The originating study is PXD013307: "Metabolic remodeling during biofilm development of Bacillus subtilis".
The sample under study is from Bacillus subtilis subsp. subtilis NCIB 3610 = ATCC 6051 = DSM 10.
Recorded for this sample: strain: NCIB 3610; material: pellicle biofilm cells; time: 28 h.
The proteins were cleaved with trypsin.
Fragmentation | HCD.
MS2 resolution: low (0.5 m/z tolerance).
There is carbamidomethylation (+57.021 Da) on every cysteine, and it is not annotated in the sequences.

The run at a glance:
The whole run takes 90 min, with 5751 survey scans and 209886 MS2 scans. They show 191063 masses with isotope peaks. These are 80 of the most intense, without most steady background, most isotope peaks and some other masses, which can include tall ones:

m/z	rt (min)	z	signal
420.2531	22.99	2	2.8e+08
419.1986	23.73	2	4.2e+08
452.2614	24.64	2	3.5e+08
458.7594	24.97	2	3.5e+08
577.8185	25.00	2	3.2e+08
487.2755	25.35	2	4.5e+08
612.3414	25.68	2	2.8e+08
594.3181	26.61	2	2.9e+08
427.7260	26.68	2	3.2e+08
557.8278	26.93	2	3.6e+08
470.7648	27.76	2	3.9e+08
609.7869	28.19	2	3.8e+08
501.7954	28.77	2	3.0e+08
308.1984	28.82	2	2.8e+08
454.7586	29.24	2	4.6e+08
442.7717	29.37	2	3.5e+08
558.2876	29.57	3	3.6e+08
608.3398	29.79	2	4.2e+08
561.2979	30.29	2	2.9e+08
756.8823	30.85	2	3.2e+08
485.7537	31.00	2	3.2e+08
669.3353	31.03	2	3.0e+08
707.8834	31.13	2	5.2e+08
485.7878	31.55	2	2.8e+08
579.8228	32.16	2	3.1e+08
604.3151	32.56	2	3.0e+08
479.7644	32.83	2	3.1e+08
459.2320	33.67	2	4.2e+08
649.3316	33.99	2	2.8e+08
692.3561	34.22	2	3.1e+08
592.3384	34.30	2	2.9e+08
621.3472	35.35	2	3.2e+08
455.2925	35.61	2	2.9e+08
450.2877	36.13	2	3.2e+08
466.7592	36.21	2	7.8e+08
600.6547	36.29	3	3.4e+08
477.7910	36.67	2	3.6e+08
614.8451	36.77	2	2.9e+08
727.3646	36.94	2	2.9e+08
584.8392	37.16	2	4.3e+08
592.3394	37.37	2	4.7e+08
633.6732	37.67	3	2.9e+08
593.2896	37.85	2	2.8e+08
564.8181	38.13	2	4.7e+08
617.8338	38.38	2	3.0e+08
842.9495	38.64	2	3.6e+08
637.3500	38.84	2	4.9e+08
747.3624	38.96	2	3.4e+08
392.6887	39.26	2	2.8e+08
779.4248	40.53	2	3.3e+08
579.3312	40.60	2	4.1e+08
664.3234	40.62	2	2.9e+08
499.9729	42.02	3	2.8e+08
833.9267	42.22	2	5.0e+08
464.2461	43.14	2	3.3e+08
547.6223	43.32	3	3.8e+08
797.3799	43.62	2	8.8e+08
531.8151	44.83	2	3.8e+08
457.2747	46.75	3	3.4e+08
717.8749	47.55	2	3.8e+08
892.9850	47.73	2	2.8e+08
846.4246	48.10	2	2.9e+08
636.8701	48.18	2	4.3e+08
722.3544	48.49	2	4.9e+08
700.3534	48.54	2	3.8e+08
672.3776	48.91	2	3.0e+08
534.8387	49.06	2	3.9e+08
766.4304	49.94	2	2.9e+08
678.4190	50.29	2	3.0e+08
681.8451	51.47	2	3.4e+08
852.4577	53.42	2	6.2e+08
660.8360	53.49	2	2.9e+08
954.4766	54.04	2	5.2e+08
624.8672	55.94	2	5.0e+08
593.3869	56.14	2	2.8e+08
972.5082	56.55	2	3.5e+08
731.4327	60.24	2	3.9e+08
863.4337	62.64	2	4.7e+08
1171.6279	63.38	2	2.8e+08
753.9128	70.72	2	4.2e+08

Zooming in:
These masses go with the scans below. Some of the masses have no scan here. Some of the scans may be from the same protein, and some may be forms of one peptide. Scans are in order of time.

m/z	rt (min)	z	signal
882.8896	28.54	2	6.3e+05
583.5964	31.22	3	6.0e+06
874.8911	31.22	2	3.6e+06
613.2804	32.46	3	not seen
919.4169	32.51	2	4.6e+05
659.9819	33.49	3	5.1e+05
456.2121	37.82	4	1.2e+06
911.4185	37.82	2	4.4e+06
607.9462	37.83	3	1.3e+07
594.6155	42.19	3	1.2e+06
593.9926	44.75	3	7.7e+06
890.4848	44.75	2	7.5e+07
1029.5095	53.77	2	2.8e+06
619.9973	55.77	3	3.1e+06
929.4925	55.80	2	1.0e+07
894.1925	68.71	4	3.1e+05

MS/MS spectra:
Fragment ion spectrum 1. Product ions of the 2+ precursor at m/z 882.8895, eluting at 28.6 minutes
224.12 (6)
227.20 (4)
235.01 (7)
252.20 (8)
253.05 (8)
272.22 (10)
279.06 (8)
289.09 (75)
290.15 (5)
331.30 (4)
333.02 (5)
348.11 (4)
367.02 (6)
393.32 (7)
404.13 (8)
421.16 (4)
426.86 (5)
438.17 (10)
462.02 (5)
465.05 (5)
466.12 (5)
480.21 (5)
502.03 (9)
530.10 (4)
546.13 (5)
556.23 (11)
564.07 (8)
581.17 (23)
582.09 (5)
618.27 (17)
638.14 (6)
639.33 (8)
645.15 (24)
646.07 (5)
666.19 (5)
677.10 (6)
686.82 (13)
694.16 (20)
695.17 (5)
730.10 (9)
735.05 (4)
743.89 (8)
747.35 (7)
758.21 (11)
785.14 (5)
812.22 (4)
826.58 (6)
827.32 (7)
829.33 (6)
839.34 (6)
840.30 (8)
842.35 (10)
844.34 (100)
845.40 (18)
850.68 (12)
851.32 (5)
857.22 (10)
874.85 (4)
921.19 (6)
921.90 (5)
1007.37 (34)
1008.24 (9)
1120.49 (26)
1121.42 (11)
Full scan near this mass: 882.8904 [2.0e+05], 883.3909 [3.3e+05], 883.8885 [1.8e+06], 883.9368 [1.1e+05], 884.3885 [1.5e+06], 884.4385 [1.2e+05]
Fragment annotation:
ion	m/z
b2	279.06
y2	289.09
y3	404.13
a4	502.03
b4	530.10
y5	618.27
b5	645.15
b5 isotope	646.07
y11²⁺	686.82
y12²⁺	743.89
y6	747.35
b6	758.21
y7-NH3	827.32
y7	844.34
y7 isotope	845.40
b7	921.19
y8	1007.37
y8 isotope	1008.24
y9	1120.49
y9 isotope	1121.42
Best match: MM[+15.9949]NHDLYPETIDNR, tentative, 50%; or M[+15.9949]MNHDLYPETIDNR, tentative, 45%
The fragments leave the site open.
Source protein: NADPH-dependent 7-cyano-7-deazaguanine reductase (queF, O31678)

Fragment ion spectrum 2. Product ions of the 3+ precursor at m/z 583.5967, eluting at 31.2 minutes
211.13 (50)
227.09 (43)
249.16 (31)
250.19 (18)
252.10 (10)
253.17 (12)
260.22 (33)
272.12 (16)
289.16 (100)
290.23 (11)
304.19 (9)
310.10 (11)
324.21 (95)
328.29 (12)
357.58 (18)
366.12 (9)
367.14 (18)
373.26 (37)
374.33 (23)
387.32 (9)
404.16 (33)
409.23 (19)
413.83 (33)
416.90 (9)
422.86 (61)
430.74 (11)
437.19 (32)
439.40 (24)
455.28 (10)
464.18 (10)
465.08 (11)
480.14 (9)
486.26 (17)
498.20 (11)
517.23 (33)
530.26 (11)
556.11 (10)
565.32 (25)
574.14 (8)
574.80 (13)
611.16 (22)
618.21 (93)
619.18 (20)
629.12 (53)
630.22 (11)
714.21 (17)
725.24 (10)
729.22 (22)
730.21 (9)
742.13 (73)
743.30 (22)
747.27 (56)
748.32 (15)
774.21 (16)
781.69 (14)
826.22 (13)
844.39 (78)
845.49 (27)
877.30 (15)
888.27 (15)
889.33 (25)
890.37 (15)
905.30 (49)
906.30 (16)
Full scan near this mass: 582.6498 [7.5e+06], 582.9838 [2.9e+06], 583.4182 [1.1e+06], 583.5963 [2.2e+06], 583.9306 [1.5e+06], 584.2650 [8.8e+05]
Fragment annotation:
ion	m/z
y2-NH3	272.12
y2	289.16
y3	404.16
y7²⁺	422.86
y4	517.23
b5-H2O	611.16
y5 or y10²⁺	618.21
b5	629.12
b5 isotope	630.22
a6	714.21
b6-NH3	725.24
b6	742.13
b6 isotope	743.30
y6	747.27
y6 isotope	748.32
y7	844.39
y7 isotope	845.49
b7	905.30
b7 isotope	906.30
Best match: MMNHDLYPETIDNR, firm, 99%
Source protein: NADPH-dependent 7-cyano-7-deazaguanine reductase (queF, O31678)

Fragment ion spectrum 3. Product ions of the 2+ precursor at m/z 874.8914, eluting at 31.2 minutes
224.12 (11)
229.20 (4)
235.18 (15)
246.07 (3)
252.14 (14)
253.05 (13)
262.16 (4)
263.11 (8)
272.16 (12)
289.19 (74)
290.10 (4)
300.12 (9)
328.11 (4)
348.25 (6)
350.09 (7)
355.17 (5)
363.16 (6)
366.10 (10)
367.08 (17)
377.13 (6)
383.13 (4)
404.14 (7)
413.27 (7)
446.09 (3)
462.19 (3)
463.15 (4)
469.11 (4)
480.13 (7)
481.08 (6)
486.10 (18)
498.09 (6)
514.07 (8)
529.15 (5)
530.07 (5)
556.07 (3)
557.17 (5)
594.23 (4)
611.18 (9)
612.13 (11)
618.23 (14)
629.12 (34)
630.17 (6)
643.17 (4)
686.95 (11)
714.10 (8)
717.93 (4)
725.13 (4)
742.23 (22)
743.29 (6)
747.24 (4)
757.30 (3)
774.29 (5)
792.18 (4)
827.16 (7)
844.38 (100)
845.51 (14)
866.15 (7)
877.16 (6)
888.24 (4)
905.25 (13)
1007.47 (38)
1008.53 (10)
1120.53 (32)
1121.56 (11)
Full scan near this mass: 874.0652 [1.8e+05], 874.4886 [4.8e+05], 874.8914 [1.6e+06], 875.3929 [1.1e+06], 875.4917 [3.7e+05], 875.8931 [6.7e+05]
The same neutral mass as scan 2, in a different charge state and at about the same time. Shared peaks include that scan's b5, b6, b7, y2, y3, y6 and y7.
Fragment annotation:
ion	m/z
a2	235.18
b2	263.11
y2-NH3	272.16
y2	289.19
b3	377.13
y3	404.14
a4	486.10
b4	514.07
b5-H2O	611.18
b5-NH3	612.13
y5 or y10²⁺	618.23
b5	629.12
b5 isotope	630.17
y11²⁺	686.95
b6	742.23
b6 isotope	743.29
y6	747.24
y7	844.38
y7 isotope	845.51
b7-NH3	888.24
b7	905.25
y8	1007.47
y8 isotope	1008.53
y9	1120.53
y9 isotope	1121.56
Best match: MMNHDLYPETIDNR, firm, 99%
Source protein: NADPH-dependent 7-cyano-7-deazaguanine reductase (queF, O31678)

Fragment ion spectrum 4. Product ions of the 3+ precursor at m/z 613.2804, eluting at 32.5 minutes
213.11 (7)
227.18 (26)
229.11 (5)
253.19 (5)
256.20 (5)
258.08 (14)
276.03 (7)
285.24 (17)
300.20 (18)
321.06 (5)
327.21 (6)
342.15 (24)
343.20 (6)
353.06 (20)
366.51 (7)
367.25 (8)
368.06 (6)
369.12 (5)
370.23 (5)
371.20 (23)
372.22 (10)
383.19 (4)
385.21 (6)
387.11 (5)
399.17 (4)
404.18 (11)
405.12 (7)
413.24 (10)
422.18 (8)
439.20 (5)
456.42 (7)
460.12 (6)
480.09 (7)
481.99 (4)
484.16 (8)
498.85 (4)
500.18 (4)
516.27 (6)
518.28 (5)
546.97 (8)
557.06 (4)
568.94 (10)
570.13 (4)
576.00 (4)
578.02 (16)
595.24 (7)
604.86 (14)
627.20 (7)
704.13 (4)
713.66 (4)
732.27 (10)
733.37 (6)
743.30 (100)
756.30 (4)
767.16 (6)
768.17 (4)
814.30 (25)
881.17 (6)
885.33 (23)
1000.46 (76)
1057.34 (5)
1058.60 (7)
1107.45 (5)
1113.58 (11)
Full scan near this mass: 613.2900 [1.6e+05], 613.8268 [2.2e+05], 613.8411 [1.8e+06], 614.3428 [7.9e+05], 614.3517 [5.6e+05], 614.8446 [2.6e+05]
Fragment annotation:
ion	m/z
y2-H2O	258.08
y2	276.03
b2 or b4²⁺	285.24
b3-H2O	404.18
b3	422.18
b5	732.27
b5 isotope	733.37
Best match: HFHM[+15.9949]YPELSFQEEK, good, 90%
Source protein: Putative amidohydrolase YhaA (yhaA, O07598)

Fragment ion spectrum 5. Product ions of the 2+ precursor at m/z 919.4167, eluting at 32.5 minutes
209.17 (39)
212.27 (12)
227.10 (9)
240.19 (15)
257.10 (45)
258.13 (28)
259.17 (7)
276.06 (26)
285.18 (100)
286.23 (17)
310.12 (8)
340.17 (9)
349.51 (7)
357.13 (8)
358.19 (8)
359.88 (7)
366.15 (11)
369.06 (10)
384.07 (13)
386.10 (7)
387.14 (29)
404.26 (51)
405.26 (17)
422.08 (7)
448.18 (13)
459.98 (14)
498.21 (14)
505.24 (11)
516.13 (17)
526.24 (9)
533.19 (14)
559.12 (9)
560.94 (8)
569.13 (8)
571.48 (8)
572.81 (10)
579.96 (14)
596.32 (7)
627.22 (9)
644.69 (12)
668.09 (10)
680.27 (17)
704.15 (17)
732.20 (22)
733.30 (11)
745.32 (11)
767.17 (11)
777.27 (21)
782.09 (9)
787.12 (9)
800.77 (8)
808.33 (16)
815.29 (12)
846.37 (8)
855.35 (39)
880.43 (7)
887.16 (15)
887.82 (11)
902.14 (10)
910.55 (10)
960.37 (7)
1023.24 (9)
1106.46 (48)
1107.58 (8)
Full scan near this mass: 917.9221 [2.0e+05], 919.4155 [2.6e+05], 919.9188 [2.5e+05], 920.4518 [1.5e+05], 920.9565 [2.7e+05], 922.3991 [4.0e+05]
The same neutral mass as scan 4, in a different charge state and at about the same time. Recurring here: scan 4's b3, b5 and y2.
Fragment annotation:
ion	m/z
a2	257.10
y2	276.06
b2	285.18
y3-H2O	387.14
b3-H2O	404.26
b3	422.08
y8²⁺	505.24
y4-NH3	516.13
y4	533.19
b4	569.13
y5	680.27
a5	704.15
b5	732.20
b5 isotope	733.30
y6	767.17
y12²⁺	777.27
b13²⁺	846.37
y7	880.43
p-H2O²⁺	910.55
y9	1106.46
y9 isotope	1107.58
Best match: HFHM[+15.9949]YPELSFQEEK, firm, 99%
Source protein: Putative amidohydrolase YhaA (yhaA, O07598)

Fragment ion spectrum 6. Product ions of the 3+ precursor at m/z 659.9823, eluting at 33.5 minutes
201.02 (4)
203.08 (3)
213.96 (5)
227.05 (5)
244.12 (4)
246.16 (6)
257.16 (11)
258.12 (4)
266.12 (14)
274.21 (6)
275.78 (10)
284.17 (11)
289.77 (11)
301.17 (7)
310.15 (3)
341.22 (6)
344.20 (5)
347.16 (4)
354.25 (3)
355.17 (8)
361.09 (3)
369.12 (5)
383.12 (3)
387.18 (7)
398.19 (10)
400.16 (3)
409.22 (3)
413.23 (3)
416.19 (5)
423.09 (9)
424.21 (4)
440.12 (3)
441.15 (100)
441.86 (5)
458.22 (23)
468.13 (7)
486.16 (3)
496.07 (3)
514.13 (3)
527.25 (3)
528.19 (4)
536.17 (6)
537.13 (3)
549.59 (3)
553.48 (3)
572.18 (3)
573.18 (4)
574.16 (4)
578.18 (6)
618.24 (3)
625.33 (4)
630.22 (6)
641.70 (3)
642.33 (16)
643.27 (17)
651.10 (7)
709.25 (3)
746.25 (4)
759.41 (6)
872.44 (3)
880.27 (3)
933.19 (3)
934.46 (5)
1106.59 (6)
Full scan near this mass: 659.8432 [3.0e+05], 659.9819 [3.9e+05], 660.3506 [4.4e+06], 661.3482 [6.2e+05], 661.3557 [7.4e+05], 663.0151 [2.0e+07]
Relative to scan 5, the neutral mass is about 140.11 Da heavier. Shared peaks include that scan's y7 and y9. Moved by the same mass: that scan's b4 to 709.25 (b5 here), b5 to 872.44 (b6 here).
Fragment annotation:
ion	m/z
a2	266.12
b4²⁺	289.77
a3	413.23
b3-H2O	423.09
b3	441.15
b4	578.18
b5	709.25
b6	872.44
y7	880.27
y9	1106.59
Best match: RHFHMYPELSFQEEK, good, 95%
Source protein: Putative amidohydrolase YhaA (yhaA, O07598)

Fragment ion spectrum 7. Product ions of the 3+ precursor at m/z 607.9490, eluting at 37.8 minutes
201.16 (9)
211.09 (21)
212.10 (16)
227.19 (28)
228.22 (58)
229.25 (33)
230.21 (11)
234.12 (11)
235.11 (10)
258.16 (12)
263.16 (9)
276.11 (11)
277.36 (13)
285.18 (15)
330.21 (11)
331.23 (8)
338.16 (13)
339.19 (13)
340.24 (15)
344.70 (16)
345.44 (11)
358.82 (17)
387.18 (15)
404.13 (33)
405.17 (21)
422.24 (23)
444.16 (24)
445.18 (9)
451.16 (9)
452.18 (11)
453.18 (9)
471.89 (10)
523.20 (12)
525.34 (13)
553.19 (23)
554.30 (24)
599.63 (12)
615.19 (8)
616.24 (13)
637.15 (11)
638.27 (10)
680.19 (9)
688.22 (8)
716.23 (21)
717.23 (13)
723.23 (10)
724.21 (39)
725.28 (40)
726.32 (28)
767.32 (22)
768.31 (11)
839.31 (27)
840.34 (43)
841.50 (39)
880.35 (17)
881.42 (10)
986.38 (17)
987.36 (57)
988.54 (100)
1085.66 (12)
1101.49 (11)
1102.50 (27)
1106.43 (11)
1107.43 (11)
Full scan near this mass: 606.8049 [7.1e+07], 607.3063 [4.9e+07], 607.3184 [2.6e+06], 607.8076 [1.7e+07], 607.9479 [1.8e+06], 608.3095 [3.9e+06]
Against scan 5, the neutral mass is about 15.99 Da lighter. Recurring here: scan 5's b2, b3, y2, y5, y6, y7 and y9. Shifted by that mass: that scan's b4 to 553.19, b5 to 716.23.
Fragment annotation:
ion	m/z
y2-H2O	258.16
y2	276.11
b4²⁺	277.36
b2	285.18
b5²⁺	358.82
y3-H2O	387.18
b3-H2O	404.13
y3	405.17
b3	422.24
b7²⁺	471.89
b4	553.19
y5	680.19
a5	688.22
b5	716.23
y6	767.32
y6 isotope	768.31
y7	880.35
y7 isotope	881.42
y9	1106.43
Best match: HFHMYPELSFQEEK, firm, 99%
Source protein: Putative amidohydrolase YhaA (yhaA, O07598)

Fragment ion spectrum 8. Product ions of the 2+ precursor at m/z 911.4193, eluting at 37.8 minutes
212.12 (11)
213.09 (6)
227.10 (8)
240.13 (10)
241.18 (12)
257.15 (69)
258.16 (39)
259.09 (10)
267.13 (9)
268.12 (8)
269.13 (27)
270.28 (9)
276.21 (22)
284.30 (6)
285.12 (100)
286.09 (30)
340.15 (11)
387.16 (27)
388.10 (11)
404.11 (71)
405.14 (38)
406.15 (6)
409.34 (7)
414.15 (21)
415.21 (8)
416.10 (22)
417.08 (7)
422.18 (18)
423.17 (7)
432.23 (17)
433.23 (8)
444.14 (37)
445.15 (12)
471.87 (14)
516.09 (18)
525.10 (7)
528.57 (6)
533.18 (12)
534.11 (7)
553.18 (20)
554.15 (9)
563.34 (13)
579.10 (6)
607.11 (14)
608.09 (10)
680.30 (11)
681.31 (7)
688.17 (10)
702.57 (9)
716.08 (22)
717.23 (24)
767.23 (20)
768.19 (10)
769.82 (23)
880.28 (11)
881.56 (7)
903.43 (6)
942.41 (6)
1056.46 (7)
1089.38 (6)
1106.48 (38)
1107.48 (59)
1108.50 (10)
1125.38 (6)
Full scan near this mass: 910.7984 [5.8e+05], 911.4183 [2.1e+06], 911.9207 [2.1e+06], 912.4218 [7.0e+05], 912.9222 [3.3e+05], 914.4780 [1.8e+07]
The same neutral mass as scan 7, at another charge and at about the same time. Shared peaks include scan 7's b3, b4, b7²⁺, y2, y5, y6, y7 and y9.
Fragment annotation:
ion	m/z
a2	257.15
b2-H2O	267.13
y2	276.21
b2	285.12
y3-H2O	387.16
b3-H2O	404.11
b3	422.18
b3 isotope	423.17
b7²⁺	471.87
y4-NH3	516.09
a4	525.10
y4	533.18
b4	553.18
b4 isotope	554.15
y5	680.30
a5	688.17
y6	767.23
y6 isotope	768.19
y7	880.28
b7	942.41
y9-NH3	1089.38
y9	1106.48
Best match: HFHMYPELSFQEEK, firm, 99%
Source protein: Putative amidohydrolase YhaA (yhaA, O07598)

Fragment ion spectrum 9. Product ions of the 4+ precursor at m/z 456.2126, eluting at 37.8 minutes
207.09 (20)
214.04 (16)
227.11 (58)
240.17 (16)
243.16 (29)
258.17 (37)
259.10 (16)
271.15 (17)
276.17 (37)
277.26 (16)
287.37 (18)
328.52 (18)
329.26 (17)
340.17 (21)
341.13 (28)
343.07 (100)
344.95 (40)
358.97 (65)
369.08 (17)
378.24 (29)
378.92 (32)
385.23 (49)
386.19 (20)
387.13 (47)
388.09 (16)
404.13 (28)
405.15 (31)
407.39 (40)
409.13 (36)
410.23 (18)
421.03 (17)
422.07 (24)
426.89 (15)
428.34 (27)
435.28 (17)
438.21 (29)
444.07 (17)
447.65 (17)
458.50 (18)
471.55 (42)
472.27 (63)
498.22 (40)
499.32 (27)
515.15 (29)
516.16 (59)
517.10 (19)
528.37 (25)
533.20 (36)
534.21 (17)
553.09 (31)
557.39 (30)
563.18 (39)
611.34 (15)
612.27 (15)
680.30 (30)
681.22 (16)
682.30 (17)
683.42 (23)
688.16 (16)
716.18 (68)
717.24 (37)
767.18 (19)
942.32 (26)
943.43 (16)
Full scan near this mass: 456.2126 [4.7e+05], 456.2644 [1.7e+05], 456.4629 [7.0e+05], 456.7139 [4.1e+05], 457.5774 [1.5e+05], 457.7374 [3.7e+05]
Same neutral mass as scan 8, in a different charge state and at about the same time. Recurring here: that scan's b3, b7, b7²⁺, y2, y4, y5 and y6.
Fragment annotation:
ion	m/z
y2	276.17
b3-H2O	404.13
y3	405.15
b6²⁺	407.39
b3	422.07
b7²⁺	471.55
b12³⁺ or y4-NH3	516.16
b8²⁺	528.37
y4	533.20
y4 isotope	534.21
y5	680.30
y5 isotope	681.22
b5	716.18
b5 isotope	717.24
y6	767.18
b7	942.32
b7 isotope	943.43
Best match: HFHMYPELSFQEEK, firm, 99%
Source protein: Putative amidohydrolase YhaA (yhaA, O07598)

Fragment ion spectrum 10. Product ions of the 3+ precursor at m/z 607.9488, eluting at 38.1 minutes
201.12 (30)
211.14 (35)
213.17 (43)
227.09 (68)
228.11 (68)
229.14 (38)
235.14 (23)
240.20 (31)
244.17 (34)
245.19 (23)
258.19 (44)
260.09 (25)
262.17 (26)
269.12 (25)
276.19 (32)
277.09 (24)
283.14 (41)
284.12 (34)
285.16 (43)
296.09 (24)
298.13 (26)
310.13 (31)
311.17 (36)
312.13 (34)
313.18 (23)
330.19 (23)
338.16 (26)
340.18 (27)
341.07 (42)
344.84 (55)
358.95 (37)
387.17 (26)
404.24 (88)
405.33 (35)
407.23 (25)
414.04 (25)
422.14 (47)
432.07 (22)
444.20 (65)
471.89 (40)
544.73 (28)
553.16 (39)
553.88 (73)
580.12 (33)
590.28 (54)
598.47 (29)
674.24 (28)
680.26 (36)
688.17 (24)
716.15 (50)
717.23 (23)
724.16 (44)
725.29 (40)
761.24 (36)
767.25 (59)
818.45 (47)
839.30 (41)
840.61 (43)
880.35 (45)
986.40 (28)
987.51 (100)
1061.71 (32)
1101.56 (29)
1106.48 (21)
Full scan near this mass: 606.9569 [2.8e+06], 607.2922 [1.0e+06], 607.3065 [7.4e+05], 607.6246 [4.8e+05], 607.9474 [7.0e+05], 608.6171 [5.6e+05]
Same neutral mass as scan 8, in a different charge state and at about the same time. Recurring here: scan 8's b3, b4, b7²⁺, y2, y5, y6, y7 and y9.
Fragment annotation:
ion	m/z
y2	276.19
b2	285.16
y3-H2O	387.17
b6²⁺	407.23
b3	422.14
b7²⁺	471.89
y9-H2O²⁺	544.73
b4	553.16
y9²⁺	553.88
y5	680.26
b5	716.15
b5 isotope	717.23
y6	767.25
y7	880.35
y9	1106.48
Best match: HFHMYPELSFQEEK, firm, 99%
Source protein: Putative amidohydrolase YhaA (yhaA, O07598)

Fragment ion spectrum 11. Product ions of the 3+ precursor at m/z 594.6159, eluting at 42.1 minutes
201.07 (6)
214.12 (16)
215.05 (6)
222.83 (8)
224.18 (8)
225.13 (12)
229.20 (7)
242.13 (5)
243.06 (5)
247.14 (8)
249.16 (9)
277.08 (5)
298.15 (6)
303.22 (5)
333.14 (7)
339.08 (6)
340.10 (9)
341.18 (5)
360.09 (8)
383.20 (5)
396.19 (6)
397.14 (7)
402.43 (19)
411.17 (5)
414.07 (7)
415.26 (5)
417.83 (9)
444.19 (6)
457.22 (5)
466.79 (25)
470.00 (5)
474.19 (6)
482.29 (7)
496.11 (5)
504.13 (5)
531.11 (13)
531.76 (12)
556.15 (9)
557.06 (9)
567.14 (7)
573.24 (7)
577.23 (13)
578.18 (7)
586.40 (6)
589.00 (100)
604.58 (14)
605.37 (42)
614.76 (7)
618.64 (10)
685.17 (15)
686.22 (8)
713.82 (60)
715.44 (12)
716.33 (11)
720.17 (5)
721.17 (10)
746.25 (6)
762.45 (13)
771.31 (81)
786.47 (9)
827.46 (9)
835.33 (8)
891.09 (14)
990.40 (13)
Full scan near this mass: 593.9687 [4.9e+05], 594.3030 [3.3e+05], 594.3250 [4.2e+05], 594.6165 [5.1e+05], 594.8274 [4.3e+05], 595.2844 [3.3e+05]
Fragment annotation:
ion	m/z
a2	214.12
b2-H2O	224.18
b2-NH3	225.13
b2	242.13
b3-H2O	339.08
b3-NH3	340.10
b4-H2O	396.19
b4-NH3	397.14
y6²⁺	402.43
b4	414.07
y3	444.19
y7²⁺	466.79
y8²⁺	531.11
b5-H2O or b9²⁺	556.15
y4	573.24
p-H2O³⁺	589.00
y10²⁺	685.17
y11²⁺	713.82
b6	721.17
y12²⁺	771.31
y6-NH3	786.47
y13²⁺	827.46
Best match: QLDGCFEEMVEIRR, firm, 99%
Source protein: Putative amidohydrolase YhaA (yhaA, O07598)

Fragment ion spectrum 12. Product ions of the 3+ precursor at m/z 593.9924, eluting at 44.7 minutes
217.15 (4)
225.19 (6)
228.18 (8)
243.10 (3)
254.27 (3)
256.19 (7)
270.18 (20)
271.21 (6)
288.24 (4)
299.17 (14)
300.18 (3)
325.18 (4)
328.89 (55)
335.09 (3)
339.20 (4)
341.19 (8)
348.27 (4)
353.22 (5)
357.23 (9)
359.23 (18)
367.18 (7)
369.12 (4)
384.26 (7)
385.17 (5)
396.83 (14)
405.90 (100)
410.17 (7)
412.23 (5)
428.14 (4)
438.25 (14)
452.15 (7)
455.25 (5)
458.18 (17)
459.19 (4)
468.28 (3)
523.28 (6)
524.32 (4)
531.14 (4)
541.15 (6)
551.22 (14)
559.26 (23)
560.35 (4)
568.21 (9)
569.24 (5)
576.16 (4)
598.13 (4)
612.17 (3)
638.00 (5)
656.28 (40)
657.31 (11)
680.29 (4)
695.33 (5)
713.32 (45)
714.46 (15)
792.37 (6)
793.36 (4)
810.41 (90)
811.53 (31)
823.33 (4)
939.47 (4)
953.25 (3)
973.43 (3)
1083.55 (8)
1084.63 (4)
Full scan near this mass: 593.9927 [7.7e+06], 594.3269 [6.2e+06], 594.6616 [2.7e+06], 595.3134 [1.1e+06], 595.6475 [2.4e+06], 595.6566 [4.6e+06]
Fragment annotation:
ion	m/z
b5²⁺	228.18
b3	270.18
y2	288.24
y6²⁺	328.89
y7²⁺	357.23
y3	359.23
y8²⁺	405.90
b5-NH3	438.25
b5	455.25
y4	458.18
y4 isotope	459.19
b6-NH3	551.22
y5	559.26
y5 isotope	560.35
b6	568.21
y6	656.28
y6 isotope	657.31
b7-NH3	680.29
y7-H2O	695.33
y7	713.32
y7 isotope	714.46
y8-H2O	792.37
y8	810.41
y8 isotope	811.53
b9-H2O	823.33
y9	939.47
y11	1083.55
y11 isotope	1084.63
Best match: GVLANIEGSEPGPTVALR, firm, 99%
Source protein: Putative amidohydrolase YhaA (yhaA, O07598)

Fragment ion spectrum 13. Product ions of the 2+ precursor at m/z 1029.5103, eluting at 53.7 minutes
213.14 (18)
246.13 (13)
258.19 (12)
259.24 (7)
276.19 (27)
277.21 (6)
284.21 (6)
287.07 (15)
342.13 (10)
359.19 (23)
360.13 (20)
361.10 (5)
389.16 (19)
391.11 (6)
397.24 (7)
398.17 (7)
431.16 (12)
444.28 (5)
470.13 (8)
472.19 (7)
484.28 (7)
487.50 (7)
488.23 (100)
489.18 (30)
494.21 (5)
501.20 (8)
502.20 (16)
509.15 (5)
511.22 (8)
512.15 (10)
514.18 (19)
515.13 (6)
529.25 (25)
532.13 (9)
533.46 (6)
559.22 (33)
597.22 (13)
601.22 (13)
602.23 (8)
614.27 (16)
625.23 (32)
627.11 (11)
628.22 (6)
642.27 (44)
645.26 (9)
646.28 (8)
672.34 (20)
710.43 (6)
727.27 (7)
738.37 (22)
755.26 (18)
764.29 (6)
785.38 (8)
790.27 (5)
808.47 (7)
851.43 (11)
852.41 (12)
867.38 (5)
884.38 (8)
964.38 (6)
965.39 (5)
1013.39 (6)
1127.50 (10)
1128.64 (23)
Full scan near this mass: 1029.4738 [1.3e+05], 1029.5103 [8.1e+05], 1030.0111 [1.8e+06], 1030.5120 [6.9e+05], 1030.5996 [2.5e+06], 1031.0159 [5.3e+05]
Fragment annotation:
ion	m/z
y2-H2O	258.19
y2	276.19
b3	287.07
y3	391.11
y4-H2O	470.13
y4	488.23
y4 isotope	489.18
y5	601.22
y6	764.29
a8	790.27
y7	851.43
y8	964.38
y9	1127.50
Best match: TGQPDFATIYISYIPDEK, firm, 99%
Source protein: NADPH-dependent 7-cyano-7-deazaguanine reductase (queF, O31678)

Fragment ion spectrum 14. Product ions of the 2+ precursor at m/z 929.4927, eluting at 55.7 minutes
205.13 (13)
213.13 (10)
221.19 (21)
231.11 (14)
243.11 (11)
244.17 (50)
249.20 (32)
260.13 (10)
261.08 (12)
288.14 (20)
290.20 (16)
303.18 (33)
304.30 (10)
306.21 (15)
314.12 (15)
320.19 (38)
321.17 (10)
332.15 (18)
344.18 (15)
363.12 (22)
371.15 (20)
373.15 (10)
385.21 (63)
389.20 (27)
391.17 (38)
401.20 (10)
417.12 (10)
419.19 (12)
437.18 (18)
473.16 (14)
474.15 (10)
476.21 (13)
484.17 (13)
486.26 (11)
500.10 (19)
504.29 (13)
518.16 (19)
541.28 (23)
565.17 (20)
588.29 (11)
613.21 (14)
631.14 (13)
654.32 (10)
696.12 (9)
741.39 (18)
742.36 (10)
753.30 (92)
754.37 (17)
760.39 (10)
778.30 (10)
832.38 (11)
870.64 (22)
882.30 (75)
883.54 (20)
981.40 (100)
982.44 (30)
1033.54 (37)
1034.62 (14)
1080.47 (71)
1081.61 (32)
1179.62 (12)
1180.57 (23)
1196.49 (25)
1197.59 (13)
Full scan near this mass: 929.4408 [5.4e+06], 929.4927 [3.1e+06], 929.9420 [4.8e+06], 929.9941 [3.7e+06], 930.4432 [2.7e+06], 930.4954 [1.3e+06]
Fragment annotation:
ion	m/z
b3	244.17
y2	288.14
a4	363.12
b4-H2O	373.15
y3	385.21
b4	391.17
a5	476.21
y4	484.17
b5-H2O	486.26
b5	504.29
y5	541.28
y6	654.32
y7	741.39
y7 isotope	742.36
y9	1033.54
y9 isotope	1034.62
y10-NH3	1179.62
y10	1196.49
y10 isotope	1197.59
Best match: TAAFIASYYESLGVPIR, firm, 99%
Source protein: Putative amidohydrolase YhaA (yhaA, O07598)

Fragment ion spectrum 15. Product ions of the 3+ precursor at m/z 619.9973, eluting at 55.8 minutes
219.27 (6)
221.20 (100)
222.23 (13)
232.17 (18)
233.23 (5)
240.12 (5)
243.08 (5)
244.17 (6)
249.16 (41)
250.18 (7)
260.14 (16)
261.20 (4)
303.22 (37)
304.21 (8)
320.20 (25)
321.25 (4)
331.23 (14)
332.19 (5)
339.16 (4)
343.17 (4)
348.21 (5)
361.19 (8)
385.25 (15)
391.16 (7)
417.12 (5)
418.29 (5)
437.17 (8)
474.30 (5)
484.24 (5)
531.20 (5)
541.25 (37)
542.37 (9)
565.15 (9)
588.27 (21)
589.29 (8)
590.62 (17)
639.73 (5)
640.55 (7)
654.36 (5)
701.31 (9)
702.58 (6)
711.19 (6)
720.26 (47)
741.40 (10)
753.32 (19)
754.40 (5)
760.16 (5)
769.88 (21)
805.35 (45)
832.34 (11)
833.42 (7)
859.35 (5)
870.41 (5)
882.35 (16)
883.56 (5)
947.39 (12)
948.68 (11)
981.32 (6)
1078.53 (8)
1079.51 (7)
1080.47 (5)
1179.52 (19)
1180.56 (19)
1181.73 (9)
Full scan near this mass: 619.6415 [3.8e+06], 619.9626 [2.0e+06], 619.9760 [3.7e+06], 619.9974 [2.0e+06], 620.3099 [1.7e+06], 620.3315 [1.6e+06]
Same neutral mass as scan 14, in a different charge state and at about the same time. The peaks in common include scan 14's b3, b4, y3, y4, y5, y6 and y7.
Fragment annotation:
ion	m/z
b3	244.17
y3	385.25
b4	391.16
y4	484.24
y5	541.25
y5 isotope	542.37
y6	654.36
y7	741.40
y8	870.41
y10-NH3	1179.52
Best match: TAAFIASYYESLGVPIR, good, 90%
Source protein: Putative amidohydrolase YhaA (yhaA, O07598)

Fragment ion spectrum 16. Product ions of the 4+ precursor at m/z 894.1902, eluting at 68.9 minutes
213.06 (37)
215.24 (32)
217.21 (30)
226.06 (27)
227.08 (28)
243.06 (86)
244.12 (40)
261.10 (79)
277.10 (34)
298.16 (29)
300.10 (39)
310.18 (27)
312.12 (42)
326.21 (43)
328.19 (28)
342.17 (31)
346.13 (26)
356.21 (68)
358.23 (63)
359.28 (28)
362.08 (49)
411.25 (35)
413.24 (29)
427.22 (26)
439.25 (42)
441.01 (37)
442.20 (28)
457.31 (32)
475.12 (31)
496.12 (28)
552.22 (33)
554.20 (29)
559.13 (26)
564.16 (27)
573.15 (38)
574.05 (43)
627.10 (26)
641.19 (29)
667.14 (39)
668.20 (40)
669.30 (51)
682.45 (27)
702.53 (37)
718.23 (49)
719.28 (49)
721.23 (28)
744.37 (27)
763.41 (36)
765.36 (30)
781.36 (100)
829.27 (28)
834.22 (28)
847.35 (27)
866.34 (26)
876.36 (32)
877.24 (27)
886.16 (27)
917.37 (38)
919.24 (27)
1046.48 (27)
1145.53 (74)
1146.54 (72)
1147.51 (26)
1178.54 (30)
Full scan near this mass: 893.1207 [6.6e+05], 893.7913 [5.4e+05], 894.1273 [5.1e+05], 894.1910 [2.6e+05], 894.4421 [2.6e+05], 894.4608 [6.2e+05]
Fragment annotation:
ion	m/z
b2	217.21
y2-H2O	243.06
y2	261.10
b3-H2O	328.19
b3	346.13
y3	358.23
b6-H2O	627.10
y6	721.23
b7	744.37
y7	834.22
y10	1145.53
Best match: ESELEGVTLLGNQGTNYLFEYAPDVLESFPNK, good, 90%
Source protein: NADPH-dependent 7-cyano-7-deazaguanine reductase (queF, O31678)

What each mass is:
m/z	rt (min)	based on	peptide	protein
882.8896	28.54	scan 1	MM[+15.9949]NHDLYPETIDNR (site uncertain)	queF
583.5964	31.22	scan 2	MMNHDLYPETIDNR	queF
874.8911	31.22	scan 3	MMNHDLYPETIDNR	queF
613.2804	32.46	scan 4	HFHM[+15.9949]YPELSFQEEK	yhaA
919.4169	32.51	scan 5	HFHM[+15.9949]YPELSFQEEK	yhaA
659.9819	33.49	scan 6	RHFHMYPELSFQEEK	yhaA
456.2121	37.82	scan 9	HFHMYPELSFQEEK	yhaA
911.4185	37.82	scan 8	HFHMYPELSFQEEK	yhaA
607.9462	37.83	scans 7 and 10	HFHMYPELSFQEEK	yhaA
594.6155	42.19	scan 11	QLDGCFEEMVEIRR	yhaA
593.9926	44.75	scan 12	GVLANIEGSEPGPTVALR	yhaA
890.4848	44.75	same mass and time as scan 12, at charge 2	GVLANIEGSEPGPTVALR	yhaA
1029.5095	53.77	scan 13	TGQPDFATIYISYIPDEK	queF
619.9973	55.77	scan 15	TAAFIASYYESLGVPIR	yhaA
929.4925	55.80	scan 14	TAAFIASYYESLGVPIR	yhaA
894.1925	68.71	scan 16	ESELEGVTLLGNQGTNYLFEYAPDVLESFPNK	queF

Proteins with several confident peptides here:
- Scans 1, 2, 3, 13 and 16: 3 peptides of NADPH-dependent 7-cyano-7-deazaguanine reductase (queF, O31678). These scans cover residues 6-37, 59-76 and 152-165 of its 165 residues.
- Scans 4, 5, 6, 7, 8, 9, 10, 11, 12, 14 and 15: 5 peptides of Putative amidohydrolase YhaA (yhaA, O07598). These scans cover residues 13-57 and 64-81 of its 396 residues.